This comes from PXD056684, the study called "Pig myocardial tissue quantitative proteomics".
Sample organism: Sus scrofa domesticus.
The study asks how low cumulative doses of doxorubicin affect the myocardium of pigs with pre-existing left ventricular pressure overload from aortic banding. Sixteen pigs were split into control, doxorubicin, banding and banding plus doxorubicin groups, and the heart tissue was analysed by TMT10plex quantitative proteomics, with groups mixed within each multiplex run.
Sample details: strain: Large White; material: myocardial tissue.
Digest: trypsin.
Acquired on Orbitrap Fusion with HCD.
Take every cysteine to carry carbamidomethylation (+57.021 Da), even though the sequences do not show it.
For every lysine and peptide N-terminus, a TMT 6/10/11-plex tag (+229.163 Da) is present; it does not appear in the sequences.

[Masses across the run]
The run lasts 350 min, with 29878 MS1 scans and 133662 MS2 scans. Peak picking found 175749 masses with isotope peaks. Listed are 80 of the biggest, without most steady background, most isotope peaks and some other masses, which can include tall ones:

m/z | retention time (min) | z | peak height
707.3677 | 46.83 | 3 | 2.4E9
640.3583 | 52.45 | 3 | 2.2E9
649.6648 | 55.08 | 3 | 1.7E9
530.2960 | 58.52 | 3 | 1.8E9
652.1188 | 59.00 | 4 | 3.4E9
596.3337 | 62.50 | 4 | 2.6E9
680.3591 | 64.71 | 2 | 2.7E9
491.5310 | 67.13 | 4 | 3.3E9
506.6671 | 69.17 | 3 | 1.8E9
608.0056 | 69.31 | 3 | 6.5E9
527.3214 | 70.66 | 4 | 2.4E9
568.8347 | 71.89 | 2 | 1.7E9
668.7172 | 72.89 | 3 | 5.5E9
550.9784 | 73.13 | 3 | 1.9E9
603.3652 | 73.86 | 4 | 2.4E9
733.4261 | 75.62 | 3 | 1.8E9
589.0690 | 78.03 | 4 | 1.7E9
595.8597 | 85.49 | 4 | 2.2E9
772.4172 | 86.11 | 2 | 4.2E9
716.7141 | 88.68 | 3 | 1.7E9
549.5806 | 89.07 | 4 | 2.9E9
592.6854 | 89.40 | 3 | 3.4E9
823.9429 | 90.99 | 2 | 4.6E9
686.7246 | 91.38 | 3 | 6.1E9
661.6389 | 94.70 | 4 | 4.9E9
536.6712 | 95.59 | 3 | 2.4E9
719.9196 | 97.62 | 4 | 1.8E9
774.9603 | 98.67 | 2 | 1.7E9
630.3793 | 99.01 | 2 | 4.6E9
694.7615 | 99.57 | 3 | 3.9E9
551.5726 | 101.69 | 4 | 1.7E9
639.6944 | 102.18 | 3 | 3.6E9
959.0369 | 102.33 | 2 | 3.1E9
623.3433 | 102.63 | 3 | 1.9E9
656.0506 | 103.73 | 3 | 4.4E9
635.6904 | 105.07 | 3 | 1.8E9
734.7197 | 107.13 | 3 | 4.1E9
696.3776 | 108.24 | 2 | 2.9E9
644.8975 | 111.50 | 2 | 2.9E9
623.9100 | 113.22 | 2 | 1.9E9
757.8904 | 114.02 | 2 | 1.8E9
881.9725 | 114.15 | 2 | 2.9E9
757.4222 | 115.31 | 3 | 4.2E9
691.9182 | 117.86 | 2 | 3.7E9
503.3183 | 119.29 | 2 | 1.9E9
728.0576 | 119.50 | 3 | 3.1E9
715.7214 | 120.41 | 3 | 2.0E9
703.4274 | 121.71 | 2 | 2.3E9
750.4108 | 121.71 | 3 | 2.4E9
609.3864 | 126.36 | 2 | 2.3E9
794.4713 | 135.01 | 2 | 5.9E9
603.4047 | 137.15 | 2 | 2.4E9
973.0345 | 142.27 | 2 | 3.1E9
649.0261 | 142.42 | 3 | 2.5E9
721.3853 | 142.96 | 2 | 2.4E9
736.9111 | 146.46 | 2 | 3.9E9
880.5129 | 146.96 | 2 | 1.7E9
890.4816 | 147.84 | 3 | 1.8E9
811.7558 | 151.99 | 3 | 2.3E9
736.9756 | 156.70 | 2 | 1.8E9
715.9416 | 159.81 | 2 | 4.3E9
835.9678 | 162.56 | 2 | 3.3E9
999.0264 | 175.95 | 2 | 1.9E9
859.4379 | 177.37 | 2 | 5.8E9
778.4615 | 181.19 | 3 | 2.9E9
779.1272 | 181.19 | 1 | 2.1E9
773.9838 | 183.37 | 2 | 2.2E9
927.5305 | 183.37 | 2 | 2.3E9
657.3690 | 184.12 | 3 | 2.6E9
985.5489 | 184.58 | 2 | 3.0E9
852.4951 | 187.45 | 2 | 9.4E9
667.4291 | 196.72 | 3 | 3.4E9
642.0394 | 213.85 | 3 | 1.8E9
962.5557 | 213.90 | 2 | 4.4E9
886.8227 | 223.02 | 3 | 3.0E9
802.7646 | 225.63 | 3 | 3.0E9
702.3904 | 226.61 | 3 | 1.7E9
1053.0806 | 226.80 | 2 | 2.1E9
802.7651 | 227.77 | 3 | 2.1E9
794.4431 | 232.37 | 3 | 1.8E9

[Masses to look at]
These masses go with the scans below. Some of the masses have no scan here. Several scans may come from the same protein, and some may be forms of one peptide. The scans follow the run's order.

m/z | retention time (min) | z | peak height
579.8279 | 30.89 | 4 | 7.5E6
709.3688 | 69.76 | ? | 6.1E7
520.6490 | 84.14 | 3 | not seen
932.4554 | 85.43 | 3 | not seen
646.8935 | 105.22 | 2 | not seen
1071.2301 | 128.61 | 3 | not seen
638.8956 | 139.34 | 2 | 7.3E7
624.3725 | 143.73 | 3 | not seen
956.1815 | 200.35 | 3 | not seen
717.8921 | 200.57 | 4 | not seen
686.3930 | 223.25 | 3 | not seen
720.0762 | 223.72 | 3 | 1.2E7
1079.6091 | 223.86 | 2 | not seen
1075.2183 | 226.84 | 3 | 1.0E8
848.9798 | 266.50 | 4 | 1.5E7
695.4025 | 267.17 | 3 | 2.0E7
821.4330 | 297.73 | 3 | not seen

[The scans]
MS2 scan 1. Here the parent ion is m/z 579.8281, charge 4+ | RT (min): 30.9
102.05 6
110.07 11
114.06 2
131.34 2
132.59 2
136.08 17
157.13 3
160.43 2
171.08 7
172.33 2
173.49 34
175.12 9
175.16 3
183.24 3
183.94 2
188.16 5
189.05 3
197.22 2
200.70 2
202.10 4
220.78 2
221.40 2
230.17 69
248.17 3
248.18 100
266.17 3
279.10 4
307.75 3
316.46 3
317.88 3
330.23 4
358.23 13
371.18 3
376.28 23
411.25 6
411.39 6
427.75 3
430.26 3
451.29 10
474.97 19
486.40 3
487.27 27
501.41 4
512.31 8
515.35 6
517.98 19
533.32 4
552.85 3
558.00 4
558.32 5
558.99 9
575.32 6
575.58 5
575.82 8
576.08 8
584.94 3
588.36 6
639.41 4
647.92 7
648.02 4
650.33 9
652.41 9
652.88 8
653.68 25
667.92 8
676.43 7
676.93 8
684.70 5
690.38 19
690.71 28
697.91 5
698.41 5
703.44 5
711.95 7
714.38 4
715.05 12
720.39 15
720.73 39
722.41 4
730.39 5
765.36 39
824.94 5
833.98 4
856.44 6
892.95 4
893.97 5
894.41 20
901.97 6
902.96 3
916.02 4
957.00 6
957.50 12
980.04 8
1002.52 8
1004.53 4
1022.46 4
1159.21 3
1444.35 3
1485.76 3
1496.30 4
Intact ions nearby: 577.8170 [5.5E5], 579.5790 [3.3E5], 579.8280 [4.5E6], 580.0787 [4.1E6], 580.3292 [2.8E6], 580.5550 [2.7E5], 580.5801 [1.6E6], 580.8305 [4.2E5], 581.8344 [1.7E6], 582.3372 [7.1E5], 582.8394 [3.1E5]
Top candidate: QEADEATLARLDLERK (0.35)
What each peak is:
376.28  y1 +K
980.04  y15^2
653.68  y15^3
358.23  b1 +Q
487.27  b2 +E
714.38  b11^2
892.95  b14^2 +DLE
515.35  y2-NH3
330.23  a1
575.32  p-H2O^4
575.58  p-NH3^4
102.05  Imm-E
230.17  cleaved tag
575.82  p-NH3^4 M+1
576.08  p-NH3^4 M+2

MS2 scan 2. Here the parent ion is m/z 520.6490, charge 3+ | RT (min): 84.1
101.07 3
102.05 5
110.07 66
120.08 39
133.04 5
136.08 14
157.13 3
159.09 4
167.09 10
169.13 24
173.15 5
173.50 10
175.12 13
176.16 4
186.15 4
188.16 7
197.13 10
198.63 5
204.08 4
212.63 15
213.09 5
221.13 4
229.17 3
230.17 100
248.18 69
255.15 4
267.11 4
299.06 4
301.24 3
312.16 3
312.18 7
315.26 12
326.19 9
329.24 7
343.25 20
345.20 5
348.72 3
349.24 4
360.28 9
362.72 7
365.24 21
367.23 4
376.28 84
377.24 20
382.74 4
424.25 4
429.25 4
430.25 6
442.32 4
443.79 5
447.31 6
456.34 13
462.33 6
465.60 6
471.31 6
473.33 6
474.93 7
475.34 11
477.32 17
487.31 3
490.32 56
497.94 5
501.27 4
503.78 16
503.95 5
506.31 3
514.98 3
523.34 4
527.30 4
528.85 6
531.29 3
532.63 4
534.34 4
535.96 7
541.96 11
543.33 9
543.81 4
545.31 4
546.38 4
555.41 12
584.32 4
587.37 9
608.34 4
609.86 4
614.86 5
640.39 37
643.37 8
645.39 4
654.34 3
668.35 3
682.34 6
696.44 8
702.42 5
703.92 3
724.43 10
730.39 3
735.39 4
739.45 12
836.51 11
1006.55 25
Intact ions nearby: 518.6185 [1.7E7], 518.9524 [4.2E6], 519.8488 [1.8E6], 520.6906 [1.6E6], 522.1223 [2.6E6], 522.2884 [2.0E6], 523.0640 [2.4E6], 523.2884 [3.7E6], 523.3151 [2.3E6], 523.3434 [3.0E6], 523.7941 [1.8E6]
Top candidate: FLPHPVYTK (0.99)
What each peak is:
376.28  y1 +K
477.32  y2 +T
640.39  y3 +Y
739.45  y4 +V
836.51  y5 +P
377.24  b1 +F
490.32  b2 +L
587.37  b3 +P
724.43  b4 +H
362.72  b4^2
527.30  y7-NH3^2
349.24  a1
462.33  a2
696.44  a4
110.07  Imm-H
120.08  Imm-F
136.08  Imm-Y
230.17  cleaved tag

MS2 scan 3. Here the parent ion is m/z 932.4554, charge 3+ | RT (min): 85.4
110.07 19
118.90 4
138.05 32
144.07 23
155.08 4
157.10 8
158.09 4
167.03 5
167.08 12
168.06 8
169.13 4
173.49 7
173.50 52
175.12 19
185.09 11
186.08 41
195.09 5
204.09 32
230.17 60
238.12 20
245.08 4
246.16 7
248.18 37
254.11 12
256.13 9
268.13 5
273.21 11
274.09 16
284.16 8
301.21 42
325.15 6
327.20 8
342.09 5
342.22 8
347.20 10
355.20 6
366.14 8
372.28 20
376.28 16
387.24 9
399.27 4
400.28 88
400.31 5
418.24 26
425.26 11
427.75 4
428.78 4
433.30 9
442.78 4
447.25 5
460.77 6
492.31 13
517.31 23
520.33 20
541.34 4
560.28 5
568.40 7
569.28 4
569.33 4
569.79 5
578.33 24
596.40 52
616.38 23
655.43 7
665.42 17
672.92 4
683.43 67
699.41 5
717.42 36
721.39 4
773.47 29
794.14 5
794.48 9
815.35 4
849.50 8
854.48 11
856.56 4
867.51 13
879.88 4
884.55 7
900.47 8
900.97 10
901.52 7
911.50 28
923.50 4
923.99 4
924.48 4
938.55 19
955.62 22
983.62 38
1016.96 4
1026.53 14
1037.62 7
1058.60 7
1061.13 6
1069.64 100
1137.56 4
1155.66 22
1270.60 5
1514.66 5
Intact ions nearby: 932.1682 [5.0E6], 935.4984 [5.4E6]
Top candidate: AVPVSPSAVEDDEDEDGHTVVATAR (0.99)
What each peak is:
175.12  y1 +R
246.16  y2 +A
347.20  y3 +T
418.24  y4 +A
517.31  y5 +V
616.38  y6 +V
717.42  y7 +T
854.48  y8 +H
427.75  y8^2
911.50  y9 +G
1026.53  y10 +D
1270.60  y12 +DE
1514.66  y14 +DE
815.35  y15^2 +D
879.88  y16^2 +E
301.21  b1 +A
400.28  b2 +V
596.40  b4 +PV
683.43  b5 +S
867.51  b7 +PS
938.55  b8 +A
1037.62  b9 +V
158.09  y1-NH3
699.41  y7-H2O
447.25  y9-H2O^2
1137.56  y11-H2O
569.28  y11-H2O^2
665.42  b5-H2O
849.50  b7-H2O
273.21  a1
372.28  a2
568.40  a4
655.43  a5
157.10  internal SP-CO
167.08  internal SP-H2O
185.09  internal SP
195.09  internal GH
238.12  internal PSA-H2O
245.08  internal ED
256.13  internal PSA
284.16  internal PVS
355.20  internal PSAV
110.07  Imm-H
230.17  cleaved tag
569.79  y11-H2O^2 M+1

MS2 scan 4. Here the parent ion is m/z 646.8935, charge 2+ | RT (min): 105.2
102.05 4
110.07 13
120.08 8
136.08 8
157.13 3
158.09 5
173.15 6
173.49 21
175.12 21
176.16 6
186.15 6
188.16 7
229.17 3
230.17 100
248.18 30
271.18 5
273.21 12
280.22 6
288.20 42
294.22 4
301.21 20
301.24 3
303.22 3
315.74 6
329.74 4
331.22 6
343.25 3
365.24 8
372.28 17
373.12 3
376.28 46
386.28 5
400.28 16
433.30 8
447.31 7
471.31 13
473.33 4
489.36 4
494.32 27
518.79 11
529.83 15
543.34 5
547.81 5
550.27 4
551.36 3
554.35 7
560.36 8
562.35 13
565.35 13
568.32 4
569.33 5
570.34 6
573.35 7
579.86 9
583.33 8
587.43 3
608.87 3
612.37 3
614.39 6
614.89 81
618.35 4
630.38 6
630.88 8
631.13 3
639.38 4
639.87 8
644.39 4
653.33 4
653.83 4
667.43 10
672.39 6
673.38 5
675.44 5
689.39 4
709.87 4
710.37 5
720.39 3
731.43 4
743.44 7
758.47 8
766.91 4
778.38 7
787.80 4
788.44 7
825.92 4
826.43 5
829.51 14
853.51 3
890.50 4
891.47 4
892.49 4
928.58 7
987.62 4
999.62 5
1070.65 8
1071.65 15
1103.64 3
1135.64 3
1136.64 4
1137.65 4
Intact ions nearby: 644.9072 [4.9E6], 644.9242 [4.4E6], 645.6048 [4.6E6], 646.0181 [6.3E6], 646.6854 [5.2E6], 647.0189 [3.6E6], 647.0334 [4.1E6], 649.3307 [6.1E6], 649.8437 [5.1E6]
Top candidate: AVAM(+15.99)LWK (0.99)
What each peak is:
376.28  y1 +K
562.35  y2 +W
675.44  y3 +L
301.21  b1 +A
400.28  b2 +V
471.31  b3 +A
618.35  b4 +M(+15.99)
731.43  b5 +L
758.47  y4-CH4SO
829.51  y5-CH4SO
928.58  y6-CH4SO
554.35  b4-CH4SO
667.43  b5-CH4SO
853.51  b6-CH4SO
273.21  a1
372.28  a2
614.89  p-CH4SO^2
230.17  cleaved tag

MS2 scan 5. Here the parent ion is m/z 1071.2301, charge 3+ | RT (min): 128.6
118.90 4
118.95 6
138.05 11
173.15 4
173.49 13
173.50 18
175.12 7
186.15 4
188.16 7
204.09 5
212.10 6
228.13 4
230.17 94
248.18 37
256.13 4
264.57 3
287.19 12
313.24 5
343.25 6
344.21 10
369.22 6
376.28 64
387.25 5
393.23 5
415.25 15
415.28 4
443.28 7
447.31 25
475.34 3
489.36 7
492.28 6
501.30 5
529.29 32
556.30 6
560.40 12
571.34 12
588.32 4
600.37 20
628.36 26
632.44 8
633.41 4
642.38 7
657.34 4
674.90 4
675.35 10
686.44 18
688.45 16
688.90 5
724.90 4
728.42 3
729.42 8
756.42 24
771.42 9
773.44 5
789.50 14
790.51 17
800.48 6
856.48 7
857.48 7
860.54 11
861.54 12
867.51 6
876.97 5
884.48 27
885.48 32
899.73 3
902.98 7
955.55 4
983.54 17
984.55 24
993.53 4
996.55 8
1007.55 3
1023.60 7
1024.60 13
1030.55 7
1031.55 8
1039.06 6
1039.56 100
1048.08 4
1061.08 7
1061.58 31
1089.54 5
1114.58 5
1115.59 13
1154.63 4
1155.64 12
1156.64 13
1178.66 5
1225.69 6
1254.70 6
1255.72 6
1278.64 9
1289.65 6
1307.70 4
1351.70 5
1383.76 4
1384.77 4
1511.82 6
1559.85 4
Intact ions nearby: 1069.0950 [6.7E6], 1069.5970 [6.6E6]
Top candidate: AEASSPGPYLSPETNPASPASAVNPNVK isolated at M+1 (0.90)
What each peak is:
376.28  y1 +K
475.34  y2 +V
686.44  y4 +PN
800.48  y5 +N
1225.69  y10
1061.58  y19^2
588.32  b4
675.35  b5 +S
1089.54  b9
1289.65  b11 +LS
657.34  b5-H2O
230.17  cleaved tag

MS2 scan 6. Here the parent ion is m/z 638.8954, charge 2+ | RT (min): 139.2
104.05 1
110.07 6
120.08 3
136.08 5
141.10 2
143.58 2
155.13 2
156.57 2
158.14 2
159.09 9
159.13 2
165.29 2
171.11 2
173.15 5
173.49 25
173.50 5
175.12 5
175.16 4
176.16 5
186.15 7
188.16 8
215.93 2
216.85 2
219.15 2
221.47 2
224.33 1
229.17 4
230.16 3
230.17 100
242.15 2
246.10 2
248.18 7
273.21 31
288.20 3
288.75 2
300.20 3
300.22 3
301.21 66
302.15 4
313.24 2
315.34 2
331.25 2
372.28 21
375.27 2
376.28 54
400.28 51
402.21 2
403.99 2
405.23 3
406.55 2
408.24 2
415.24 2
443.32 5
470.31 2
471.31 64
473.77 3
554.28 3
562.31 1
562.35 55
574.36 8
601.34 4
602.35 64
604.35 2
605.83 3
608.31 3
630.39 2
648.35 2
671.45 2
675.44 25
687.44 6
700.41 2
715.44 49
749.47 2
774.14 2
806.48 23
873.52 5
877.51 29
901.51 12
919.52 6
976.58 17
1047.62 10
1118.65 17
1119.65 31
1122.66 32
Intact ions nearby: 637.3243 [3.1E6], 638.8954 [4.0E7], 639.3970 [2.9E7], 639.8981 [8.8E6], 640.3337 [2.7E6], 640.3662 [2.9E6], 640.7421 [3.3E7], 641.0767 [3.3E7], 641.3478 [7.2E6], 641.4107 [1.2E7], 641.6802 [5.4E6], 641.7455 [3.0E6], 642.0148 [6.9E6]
Against scan 4, the neutral mass is about 16.00 Da lighter. The peaks in common include that scan's b1, b2, b3, y1, y2 and y3. Moved by the same mass: that scan's b4 to 602.35, b5 to 715.44.
Top candidate: AVAMLWK (0.99)
What each peak is:
376.28  y1 +K
562.35  y2 +W
675.44  y3 +L
806.48  y4 +M
877.51  y5 +A
976.58  y6 +V
301.21  b1 +A
400.28  b2 +V
471.31  b3 +A
602.35  b4 +M
715.44  b5 +L
901.51  b6 +W
273.21  a1
372.28  a2
443.32  a3
574.36  a4
687.44  a5
873.52  a6
630.39  p-NH3^2
171.11  internal VA
302.15  internal VAM
415.24  internal VAML
104.05  Imm-M
159.09  Imm-W
230.17  cleaved tag

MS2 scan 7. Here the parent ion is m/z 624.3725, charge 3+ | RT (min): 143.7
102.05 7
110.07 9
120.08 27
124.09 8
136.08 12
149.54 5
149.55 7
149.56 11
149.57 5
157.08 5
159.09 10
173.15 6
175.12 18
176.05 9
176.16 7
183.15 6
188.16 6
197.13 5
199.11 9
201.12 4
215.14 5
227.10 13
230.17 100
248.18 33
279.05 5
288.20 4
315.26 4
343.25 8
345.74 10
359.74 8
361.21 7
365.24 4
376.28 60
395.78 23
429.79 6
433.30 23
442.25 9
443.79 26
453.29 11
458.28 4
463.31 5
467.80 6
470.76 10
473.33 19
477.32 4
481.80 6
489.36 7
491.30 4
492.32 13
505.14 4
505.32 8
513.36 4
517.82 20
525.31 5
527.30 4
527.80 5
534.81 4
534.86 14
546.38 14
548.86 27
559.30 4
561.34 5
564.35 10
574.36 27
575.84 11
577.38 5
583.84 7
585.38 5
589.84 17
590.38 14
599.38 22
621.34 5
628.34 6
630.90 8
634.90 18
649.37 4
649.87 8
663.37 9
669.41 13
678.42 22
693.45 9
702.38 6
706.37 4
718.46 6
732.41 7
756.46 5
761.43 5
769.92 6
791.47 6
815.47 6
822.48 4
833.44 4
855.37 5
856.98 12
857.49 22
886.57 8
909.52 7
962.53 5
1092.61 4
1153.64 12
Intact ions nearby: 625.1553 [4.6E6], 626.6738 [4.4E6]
Top candidate: MKPFSEFLGK (0.99)
What each peak is:
376.28  y1 +K
433.30  y2 +G
546.38  y3 +L
693.45  y4 +F
822.48  y5 +E
909.52  y6 +S
1153.64  y8 +PF
361.21  b1 +M
718.46  b2 +K
359.74  b2^2
481.80  b4^2 +PF
525.31  b5^2 +S
589.84  b6^2 +E
663.37  b7^2 +F
102.05  Imm-E
120.08  Imm-F
230.17  cleaved tag

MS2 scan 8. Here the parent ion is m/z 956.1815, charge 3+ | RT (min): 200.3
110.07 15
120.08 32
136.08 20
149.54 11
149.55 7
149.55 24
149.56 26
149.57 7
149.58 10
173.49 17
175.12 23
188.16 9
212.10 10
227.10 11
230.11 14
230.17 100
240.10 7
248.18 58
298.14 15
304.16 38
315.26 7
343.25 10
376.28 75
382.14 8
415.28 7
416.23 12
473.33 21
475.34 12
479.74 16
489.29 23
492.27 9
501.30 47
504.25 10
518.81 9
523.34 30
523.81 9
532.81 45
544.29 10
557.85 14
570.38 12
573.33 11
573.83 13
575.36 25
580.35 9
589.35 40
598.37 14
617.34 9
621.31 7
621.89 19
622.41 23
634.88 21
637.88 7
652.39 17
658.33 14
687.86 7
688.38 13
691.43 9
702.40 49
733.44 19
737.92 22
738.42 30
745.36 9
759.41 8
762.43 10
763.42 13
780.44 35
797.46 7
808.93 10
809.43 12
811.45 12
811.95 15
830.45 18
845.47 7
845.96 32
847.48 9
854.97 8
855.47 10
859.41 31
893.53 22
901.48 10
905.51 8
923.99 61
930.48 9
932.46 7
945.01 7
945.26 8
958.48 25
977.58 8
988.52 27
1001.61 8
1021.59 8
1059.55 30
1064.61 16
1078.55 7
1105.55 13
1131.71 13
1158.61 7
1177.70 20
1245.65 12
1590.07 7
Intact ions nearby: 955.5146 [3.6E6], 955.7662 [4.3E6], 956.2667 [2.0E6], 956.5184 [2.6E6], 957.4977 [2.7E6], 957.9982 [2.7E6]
Top candidate: KNFESLPEAFSVASAAAALSQNR (0.99)
What each peak is:
175.12  y1 +R
504.25  y4 +SQN
617.34  y5 +L
688.38  y6 +A
759.41  y7 +A
830.45  y8 +A
901.48  y9 +A
988.52  y10 +S
1059.55  y11 +A
1158.61  y12 +V
1245.65  y13 +S
977.58  b4
489.29  b4^2
1064.61  b5 +S
532.81  b5^2
1177.70  b6 +L
589.35  b6^2
637.88  b7^2 +P
702.40  b8^2 +E
737.92  b9^2 +A
811.45  b10^2 +F
854.97  b11^2 +S
687.86  y14-H2O^2
523.81  b5-H2O^2
580.35  b6-H2O^2
845.96  b11-H2O^2
212.10  internal ASA-H2O
230.11  internal ASA
298.14  internal PEA
120.08  Imm-F
230.17  cleaved tag
738.42  b9^2 M+1
811.95  b10^2 M+1
855.47  b11^2 M+1
Likely interfering peptide: ADGANSNVFSM(+15.99)FEQTQIQEFK (3+), giving y1 376.28, b2 416.23, y2 523.34, b4 544.29, y3 652.39, b5 658.33, b6 745.36, y4 780.44, b7 859.41, y5 893.53, b8 958.48, y6 1021.59, b9 1105.55

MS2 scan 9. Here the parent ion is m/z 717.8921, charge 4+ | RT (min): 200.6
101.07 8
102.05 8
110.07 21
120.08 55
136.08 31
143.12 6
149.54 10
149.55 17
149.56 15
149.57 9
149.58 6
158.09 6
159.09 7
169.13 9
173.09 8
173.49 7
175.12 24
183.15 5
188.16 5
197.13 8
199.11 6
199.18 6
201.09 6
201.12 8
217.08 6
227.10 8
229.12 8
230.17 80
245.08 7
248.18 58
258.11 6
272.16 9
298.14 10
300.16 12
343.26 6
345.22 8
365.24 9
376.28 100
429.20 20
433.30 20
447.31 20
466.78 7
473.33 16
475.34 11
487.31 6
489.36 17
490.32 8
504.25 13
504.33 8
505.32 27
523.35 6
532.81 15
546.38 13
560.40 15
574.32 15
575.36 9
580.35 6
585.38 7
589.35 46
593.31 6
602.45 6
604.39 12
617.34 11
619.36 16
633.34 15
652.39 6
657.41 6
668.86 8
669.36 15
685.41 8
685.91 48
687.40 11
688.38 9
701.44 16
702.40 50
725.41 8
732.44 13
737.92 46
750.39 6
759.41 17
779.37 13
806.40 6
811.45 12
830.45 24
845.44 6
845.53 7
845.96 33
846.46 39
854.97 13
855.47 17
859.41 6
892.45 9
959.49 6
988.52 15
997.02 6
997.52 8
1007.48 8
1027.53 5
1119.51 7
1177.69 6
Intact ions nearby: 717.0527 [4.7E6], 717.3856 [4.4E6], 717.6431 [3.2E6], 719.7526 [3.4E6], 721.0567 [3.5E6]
Top candidate: KNFESLPEAFSVASAAAALSQNR isolated at M+2 (0.99)
What each peak is:
175.12  y1 +R
504.25  y4 +SQN
617.34  y5 +L
688.38  y6 +A
759.41  y7 +A
830.45  y8 +A
988.52  y10 +SA
845.44  y17^2
532.81  b5^2
1177.69  b6 +L
589.35  b6^2
702.40  b8^2 +PE
737.92  b9^2 +A
811.45  b10^2 +F
854.97  b11^2 +S
158.09  y1-NH3
580.35  b6-H2O^2
845.96  b11-H2O^2
846.46  b11-NH3^2
272.16  internal ALS
298.14  internal PEA
101.07  Imm-Q
102.05  Imm-E
120.08  Imm-F
230.17  cleaved tag
855.47  b11^2 M+1

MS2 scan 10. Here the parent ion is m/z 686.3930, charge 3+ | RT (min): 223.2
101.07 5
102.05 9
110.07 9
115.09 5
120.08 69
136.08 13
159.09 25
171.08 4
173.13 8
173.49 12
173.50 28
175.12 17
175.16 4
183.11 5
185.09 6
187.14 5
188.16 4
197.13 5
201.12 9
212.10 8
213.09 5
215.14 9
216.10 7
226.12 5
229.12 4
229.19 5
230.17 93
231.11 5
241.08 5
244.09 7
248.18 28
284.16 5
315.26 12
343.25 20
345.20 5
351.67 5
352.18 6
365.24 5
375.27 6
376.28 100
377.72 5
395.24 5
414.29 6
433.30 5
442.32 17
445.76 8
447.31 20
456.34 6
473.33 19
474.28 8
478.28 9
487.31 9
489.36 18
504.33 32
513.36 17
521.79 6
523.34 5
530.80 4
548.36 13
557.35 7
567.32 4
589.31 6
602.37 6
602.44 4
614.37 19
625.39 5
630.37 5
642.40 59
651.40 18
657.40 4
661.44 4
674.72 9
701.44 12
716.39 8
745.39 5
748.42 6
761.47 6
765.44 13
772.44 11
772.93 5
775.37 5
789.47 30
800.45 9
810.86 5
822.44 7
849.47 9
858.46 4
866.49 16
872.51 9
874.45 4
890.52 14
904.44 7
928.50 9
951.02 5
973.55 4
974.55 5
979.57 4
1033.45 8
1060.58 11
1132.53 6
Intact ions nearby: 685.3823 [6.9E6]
Top candidate: LVAEFTTSLTNFQK (0.99)
What each peak is:
376.28  y1 +K
504.33  y2 +Q
651.40  y3 +F
765.44  y4 +N
866.49  y5 +T
979.57  y6 +L
343.25  b1 +L
442.32  b2 +V
513.36  b3 +A
642.40  b4 +E
789.47  b5 +F
890.52  b6 +T
487.31  y2-NH3
748.42  y4-NH3
849.47  y5-NH3
872.51  b6-H2O
973.55  b7-H2O
1060.58  b8-H2O
315.26  a1
761.47  a5
101.07  Imm-Q
102.05  Imm-E
120.08  Imm-F
230.17  cleaved tag
974.55  b7-H2O M+1

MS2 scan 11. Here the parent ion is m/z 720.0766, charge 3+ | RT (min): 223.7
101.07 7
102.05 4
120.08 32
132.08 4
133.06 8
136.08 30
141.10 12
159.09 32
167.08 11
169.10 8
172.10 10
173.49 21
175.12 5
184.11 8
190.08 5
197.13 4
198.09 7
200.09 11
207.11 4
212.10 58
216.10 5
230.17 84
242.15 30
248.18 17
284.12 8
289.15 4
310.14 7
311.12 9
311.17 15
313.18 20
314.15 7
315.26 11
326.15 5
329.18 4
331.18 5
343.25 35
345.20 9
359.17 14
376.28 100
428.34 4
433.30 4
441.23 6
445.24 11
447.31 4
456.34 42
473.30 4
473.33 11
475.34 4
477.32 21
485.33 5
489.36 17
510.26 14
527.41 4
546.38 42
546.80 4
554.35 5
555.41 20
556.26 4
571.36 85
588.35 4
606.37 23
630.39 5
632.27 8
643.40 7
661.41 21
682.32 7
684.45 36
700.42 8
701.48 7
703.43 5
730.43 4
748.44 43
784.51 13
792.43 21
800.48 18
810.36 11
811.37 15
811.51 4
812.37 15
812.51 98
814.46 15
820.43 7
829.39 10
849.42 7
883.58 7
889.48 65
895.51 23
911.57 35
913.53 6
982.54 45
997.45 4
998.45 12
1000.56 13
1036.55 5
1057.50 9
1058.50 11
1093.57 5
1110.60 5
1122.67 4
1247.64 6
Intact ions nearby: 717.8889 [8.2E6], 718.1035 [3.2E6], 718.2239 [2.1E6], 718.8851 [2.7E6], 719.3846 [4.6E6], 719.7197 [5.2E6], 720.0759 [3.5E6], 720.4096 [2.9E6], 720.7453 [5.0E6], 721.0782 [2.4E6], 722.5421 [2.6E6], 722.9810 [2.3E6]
Top candidate: LLDIQVPNFPADETK (0.99)
What each peak is:
376.28  y1 +K
477.32  y2 +T
606.37  y3 +E
792.43  y5 +AD
889.48  y6 +P
445.24  y6^2
1036.55  y7 +F
1247.64  y9 +PN
343.25  b1 +L
456.34  b2 +L
571.36  b3 +D
684.45  b4 +I
812.51  b5 +Q
911.57  b6 +V
1122.67  b8 +PN
588.35  y3-H2O
315.26  a1
428.34  a2
784.51  a5
883.58  a6
284.12  internal PAD
311.17  internal VPN
359.17  internal PNF
101.07  Imm-Q
102.05  Imm-E
120.08  Imm-F
230.17  cleaved tag

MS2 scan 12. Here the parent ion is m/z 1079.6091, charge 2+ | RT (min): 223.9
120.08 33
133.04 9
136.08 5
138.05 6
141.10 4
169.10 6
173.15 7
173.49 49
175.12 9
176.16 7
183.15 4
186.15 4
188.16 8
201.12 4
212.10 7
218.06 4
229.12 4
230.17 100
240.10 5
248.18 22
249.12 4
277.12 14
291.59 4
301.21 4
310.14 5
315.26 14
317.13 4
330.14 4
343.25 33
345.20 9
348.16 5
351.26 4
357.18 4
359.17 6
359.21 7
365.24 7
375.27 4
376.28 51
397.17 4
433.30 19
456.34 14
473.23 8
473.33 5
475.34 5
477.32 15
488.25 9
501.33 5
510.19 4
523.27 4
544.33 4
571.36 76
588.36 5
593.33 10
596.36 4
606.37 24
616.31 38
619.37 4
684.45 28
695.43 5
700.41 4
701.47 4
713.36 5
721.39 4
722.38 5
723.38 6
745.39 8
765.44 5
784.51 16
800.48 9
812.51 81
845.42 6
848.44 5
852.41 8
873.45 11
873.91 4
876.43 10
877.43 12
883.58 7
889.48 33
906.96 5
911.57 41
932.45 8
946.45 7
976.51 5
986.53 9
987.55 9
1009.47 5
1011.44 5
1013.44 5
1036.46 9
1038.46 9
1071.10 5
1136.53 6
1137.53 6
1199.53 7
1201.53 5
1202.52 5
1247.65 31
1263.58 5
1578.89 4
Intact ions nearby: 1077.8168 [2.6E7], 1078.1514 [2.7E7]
Same neutral mass as scan 11, at another charge and at about the same time. Recurring here: scan 11's b4, b5, b6, y1, y2, y3, y6 and y9.
Top candidate: LLDIQVPNFPADETK (0.99)
What each peak is:
376.28  y1 +K
477.32  y2 +T
606.37  y3 +E
721.39  y4 +D
889.48  y6 +PA
1247.65  y9 +PNF
343.25  b1 +L
456.34  b2 +L
571.36  b3 +D
684.45  b4 +I
812.51  b5 +Q
911.57  b6 +V
588.36  y3-H2O
315.26  a1
784.51  a5
883.58  a6
1071.10  p-NH3^2
141.10  internal PA-CO
169.10  internal PA
201.12  internal LD-CO
212.10  internal PN
229.12  internal LD
359.17  internal PNF
120.08  Imm-F
230.17  cleaved tag

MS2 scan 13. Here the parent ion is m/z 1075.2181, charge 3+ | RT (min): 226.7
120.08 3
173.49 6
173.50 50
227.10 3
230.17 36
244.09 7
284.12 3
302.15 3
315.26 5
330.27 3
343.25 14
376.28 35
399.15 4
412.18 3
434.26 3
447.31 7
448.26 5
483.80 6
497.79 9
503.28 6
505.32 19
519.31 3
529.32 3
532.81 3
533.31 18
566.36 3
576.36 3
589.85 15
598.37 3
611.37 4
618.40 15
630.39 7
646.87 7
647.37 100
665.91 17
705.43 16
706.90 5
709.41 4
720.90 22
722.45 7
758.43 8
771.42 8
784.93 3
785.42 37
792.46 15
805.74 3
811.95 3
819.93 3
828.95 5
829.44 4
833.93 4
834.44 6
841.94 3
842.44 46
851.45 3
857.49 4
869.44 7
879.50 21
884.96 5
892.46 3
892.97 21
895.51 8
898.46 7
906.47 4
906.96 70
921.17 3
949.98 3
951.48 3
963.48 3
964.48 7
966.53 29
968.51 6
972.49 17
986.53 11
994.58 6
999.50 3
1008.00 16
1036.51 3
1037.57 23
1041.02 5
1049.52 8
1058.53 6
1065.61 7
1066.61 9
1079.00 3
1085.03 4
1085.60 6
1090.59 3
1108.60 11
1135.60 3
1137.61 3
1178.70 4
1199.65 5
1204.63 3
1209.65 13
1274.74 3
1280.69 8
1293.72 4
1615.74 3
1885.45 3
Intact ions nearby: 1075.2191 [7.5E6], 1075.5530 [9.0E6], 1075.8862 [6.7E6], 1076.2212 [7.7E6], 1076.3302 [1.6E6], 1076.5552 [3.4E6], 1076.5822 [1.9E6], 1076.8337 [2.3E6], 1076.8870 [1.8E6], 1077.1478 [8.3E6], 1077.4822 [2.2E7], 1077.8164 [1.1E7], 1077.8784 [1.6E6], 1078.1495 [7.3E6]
Top candidate: not identified

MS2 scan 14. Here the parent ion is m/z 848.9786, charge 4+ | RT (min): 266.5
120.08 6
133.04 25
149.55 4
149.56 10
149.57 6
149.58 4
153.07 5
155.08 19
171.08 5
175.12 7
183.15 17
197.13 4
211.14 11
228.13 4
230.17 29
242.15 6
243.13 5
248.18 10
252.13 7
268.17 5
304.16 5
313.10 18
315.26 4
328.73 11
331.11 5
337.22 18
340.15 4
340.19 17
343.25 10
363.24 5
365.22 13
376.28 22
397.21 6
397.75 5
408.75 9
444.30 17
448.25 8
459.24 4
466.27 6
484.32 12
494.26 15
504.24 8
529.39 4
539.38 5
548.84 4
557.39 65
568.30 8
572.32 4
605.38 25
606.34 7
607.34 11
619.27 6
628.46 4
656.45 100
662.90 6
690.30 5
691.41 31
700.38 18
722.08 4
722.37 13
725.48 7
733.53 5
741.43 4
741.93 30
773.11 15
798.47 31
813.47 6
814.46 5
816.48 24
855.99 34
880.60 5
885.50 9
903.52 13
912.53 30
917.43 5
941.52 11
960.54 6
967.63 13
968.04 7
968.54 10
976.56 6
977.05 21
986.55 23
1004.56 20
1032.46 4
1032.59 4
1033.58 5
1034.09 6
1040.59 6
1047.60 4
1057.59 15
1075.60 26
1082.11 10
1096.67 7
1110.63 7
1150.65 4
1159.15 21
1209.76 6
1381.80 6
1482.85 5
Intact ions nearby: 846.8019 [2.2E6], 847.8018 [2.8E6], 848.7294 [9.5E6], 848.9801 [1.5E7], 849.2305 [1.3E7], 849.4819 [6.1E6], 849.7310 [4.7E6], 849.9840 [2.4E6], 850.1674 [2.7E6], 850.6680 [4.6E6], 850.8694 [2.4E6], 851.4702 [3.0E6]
Top candidate: no peptide assigned
A peptide near this m/z would explain some peaks: LTLVCSTAPGPLELDLTGDLESFKK (4+), giving y1 376.28, b2 444.30, b3 557.39, b4 656.45, y2 733.53, b5 816.48, y3 880.60, b6 903.52, y4 967.63, b7 1004.56, b8 1075.60, y5 1096.67, y6 1209.76, y8 1381.80

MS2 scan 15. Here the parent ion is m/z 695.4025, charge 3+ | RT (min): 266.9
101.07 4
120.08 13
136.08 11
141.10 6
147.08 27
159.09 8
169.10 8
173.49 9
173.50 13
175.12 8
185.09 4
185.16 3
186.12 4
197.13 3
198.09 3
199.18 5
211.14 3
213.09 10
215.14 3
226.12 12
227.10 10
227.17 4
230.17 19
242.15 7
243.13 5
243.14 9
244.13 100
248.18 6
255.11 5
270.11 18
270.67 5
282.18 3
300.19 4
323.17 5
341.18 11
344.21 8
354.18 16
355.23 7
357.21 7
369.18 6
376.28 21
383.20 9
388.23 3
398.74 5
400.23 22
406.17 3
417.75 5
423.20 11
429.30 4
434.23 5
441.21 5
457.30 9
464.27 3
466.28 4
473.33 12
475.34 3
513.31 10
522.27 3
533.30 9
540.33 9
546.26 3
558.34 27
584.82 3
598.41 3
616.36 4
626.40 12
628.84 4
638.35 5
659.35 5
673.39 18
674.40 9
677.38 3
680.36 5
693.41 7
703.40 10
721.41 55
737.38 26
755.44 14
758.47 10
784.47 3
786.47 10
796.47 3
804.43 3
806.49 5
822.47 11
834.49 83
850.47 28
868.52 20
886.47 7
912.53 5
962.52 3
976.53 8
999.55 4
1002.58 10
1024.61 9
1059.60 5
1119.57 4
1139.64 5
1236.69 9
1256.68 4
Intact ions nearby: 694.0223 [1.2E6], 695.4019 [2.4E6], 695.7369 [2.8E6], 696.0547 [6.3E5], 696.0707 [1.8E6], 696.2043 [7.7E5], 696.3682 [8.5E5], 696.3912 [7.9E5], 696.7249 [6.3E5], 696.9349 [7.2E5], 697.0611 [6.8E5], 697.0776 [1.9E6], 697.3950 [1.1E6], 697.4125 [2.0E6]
Top candidate: NITYLPAGQSVLLQLPQ (0.99)
What each peak is:
147.08  y1 +Q
244.13  y2 +P
357.21  y3 +L
344.21  b1 +N
457.30  b2 +I
558.34  b3 +T
721.41  b4 +Y
834.49  b5 +L
1002.58  b7 +PA
1059.60  b8 +G
226.12  y2-H2O
227.10  y2-NH3
540.33  b3-H2O
703.40  b4-H2O
1256.68  b10-H2O
429.30  a2
693.41  a4
806.49  a5
282.18  internal LPA
300.19  internal SVL
354.18  internal PAGQ
355.23  internal LLQ
441.21  internal PAGQS
101.07  Imm-Q
136.08  Imm-Y
230.17  cleaved tag

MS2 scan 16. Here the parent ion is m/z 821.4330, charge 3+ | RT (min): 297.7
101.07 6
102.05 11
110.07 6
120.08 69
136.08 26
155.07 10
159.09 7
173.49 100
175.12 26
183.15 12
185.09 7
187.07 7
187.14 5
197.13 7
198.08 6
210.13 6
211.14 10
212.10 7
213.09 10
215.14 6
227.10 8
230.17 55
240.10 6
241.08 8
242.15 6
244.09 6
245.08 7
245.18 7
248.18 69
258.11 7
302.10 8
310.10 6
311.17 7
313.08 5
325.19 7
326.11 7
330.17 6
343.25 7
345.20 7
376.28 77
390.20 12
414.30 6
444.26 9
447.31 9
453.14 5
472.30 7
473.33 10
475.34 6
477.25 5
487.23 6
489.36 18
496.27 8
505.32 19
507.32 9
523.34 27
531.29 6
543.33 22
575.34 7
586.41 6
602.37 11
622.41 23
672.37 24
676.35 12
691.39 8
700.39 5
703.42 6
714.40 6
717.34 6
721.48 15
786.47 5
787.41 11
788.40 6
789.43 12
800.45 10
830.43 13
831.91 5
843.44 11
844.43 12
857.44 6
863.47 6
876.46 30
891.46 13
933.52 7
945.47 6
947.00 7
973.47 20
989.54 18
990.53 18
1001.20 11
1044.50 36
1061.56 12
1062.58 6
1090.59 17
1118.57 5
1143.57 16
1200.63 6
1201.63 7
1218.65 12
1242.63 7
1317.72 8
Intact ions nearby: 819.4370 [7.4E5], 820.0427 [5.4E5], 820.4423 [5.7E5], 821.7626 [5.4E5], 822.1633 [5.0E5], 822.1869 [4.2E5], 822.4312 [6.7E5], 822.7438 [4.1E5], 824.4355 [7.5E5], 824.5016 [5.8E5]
Top candidate: DVVEN(+0.98)GEAVVQTLSLMEQLR isolated at M+2 (0.90)
What each peak is:
175.12  y1 +R
676.35  y5
789.43  y6 +L
876.46  y7 +S
989.54  y8 +L
1090.59  y9 +T
1218.65  y10 +Q
1317.72  y11 +V
345.20  b1 +D
444.26  b2 +V
543.33  b3 +V
672.37  b4 +E
787.41  b5 +N(+0.98)
844.43  b6 +G
973.47  b7 +E
1044.50  b8 +A
1143.57  b9 +V
1242.63  b10 +V
330.17  y5-NH3^2
1200.63  y10-H2O
1201.63  y10-NH3
945.47  a7
240.10  internal GEA-H2O
258.11  internal GEA
302.10  internal EN(+0.98)G
101.07  Imm-Q
102.05  Imm-E
230.17  cleaved tag

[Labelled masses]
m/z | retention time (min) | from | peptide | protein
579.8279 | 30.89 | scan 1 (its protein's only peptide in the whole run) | QEADEATLARLDLERK (only a guess) | a variant or close relative of Peripherin (A0A480NB69), if the peptide is right (rests on one peptide)
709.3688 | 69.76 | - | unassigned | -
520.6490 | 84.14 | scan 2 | FLPHPVYTK | glutathione transferase (A0A287ADR1)
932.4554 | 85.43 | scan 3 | AVPVSPSAVEDDEDEDGHTVVATAR | TJP1
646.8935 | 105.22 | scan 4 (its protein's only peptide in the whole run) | AVAM(+15.99)LWK | SDHD (rests on one peptide)
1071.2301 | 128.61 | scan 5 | AEASSPGPYLSPETNPASPASAVNPNVK isolated at M+1 | TJP1
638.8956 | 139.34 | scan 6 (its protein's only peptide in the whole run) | AVAMLWK | SDHD (rests on one peptide)
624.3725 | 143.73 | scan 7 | MKPFSEFLGK | glutathione transferase (A0A287ADR1)
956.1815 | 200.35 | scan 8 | KNFESLPEAFSVASAAAALSQNR | RPN2
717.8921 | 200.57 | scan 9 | KNFESLPEAFSVASAAAALSQNR isolated at M+2 | RPN2
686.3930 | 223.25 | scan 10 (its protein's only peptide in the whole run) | LVAEFTTSLTNFQK | STX7 (rests on one peptide)
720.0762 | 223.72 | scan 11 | LLDIQVPNFPADETK | QARS1
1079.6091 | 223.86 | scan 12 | LLDIQVPNFPADETK | QARS1
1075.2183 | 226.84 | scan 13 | unassigned | -
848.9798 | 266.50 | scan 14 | unassigned | -
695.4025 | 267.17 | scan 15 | NITYLPAGQSVLLQLPQ | PHB
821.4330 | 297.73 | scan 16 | DVVEN(+0.98)GEAVVQTLSLMEQLR isolated at M+2 | QARS1

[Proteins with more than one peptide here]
- Scans 2 and 7: 2 peptides of glutathione transferase (A0A287ADR1). These scans cover residues 50-59 and 295-303 of its 310 residues.
- Scans 3 and 5: 2 peptides of Zona occludens protein 1 (TJP1, A0A8D0VFE9). These scans cover residues 1016-1043 and 1707-1731 of its 1862 residues.
- Scans 11, 12 and 16: 2 peptides of Glutamine--tRNA ligase (QARS1, A0A8D1LML5). These scans cover residues 206-225 and 587-601 of its 775 residues.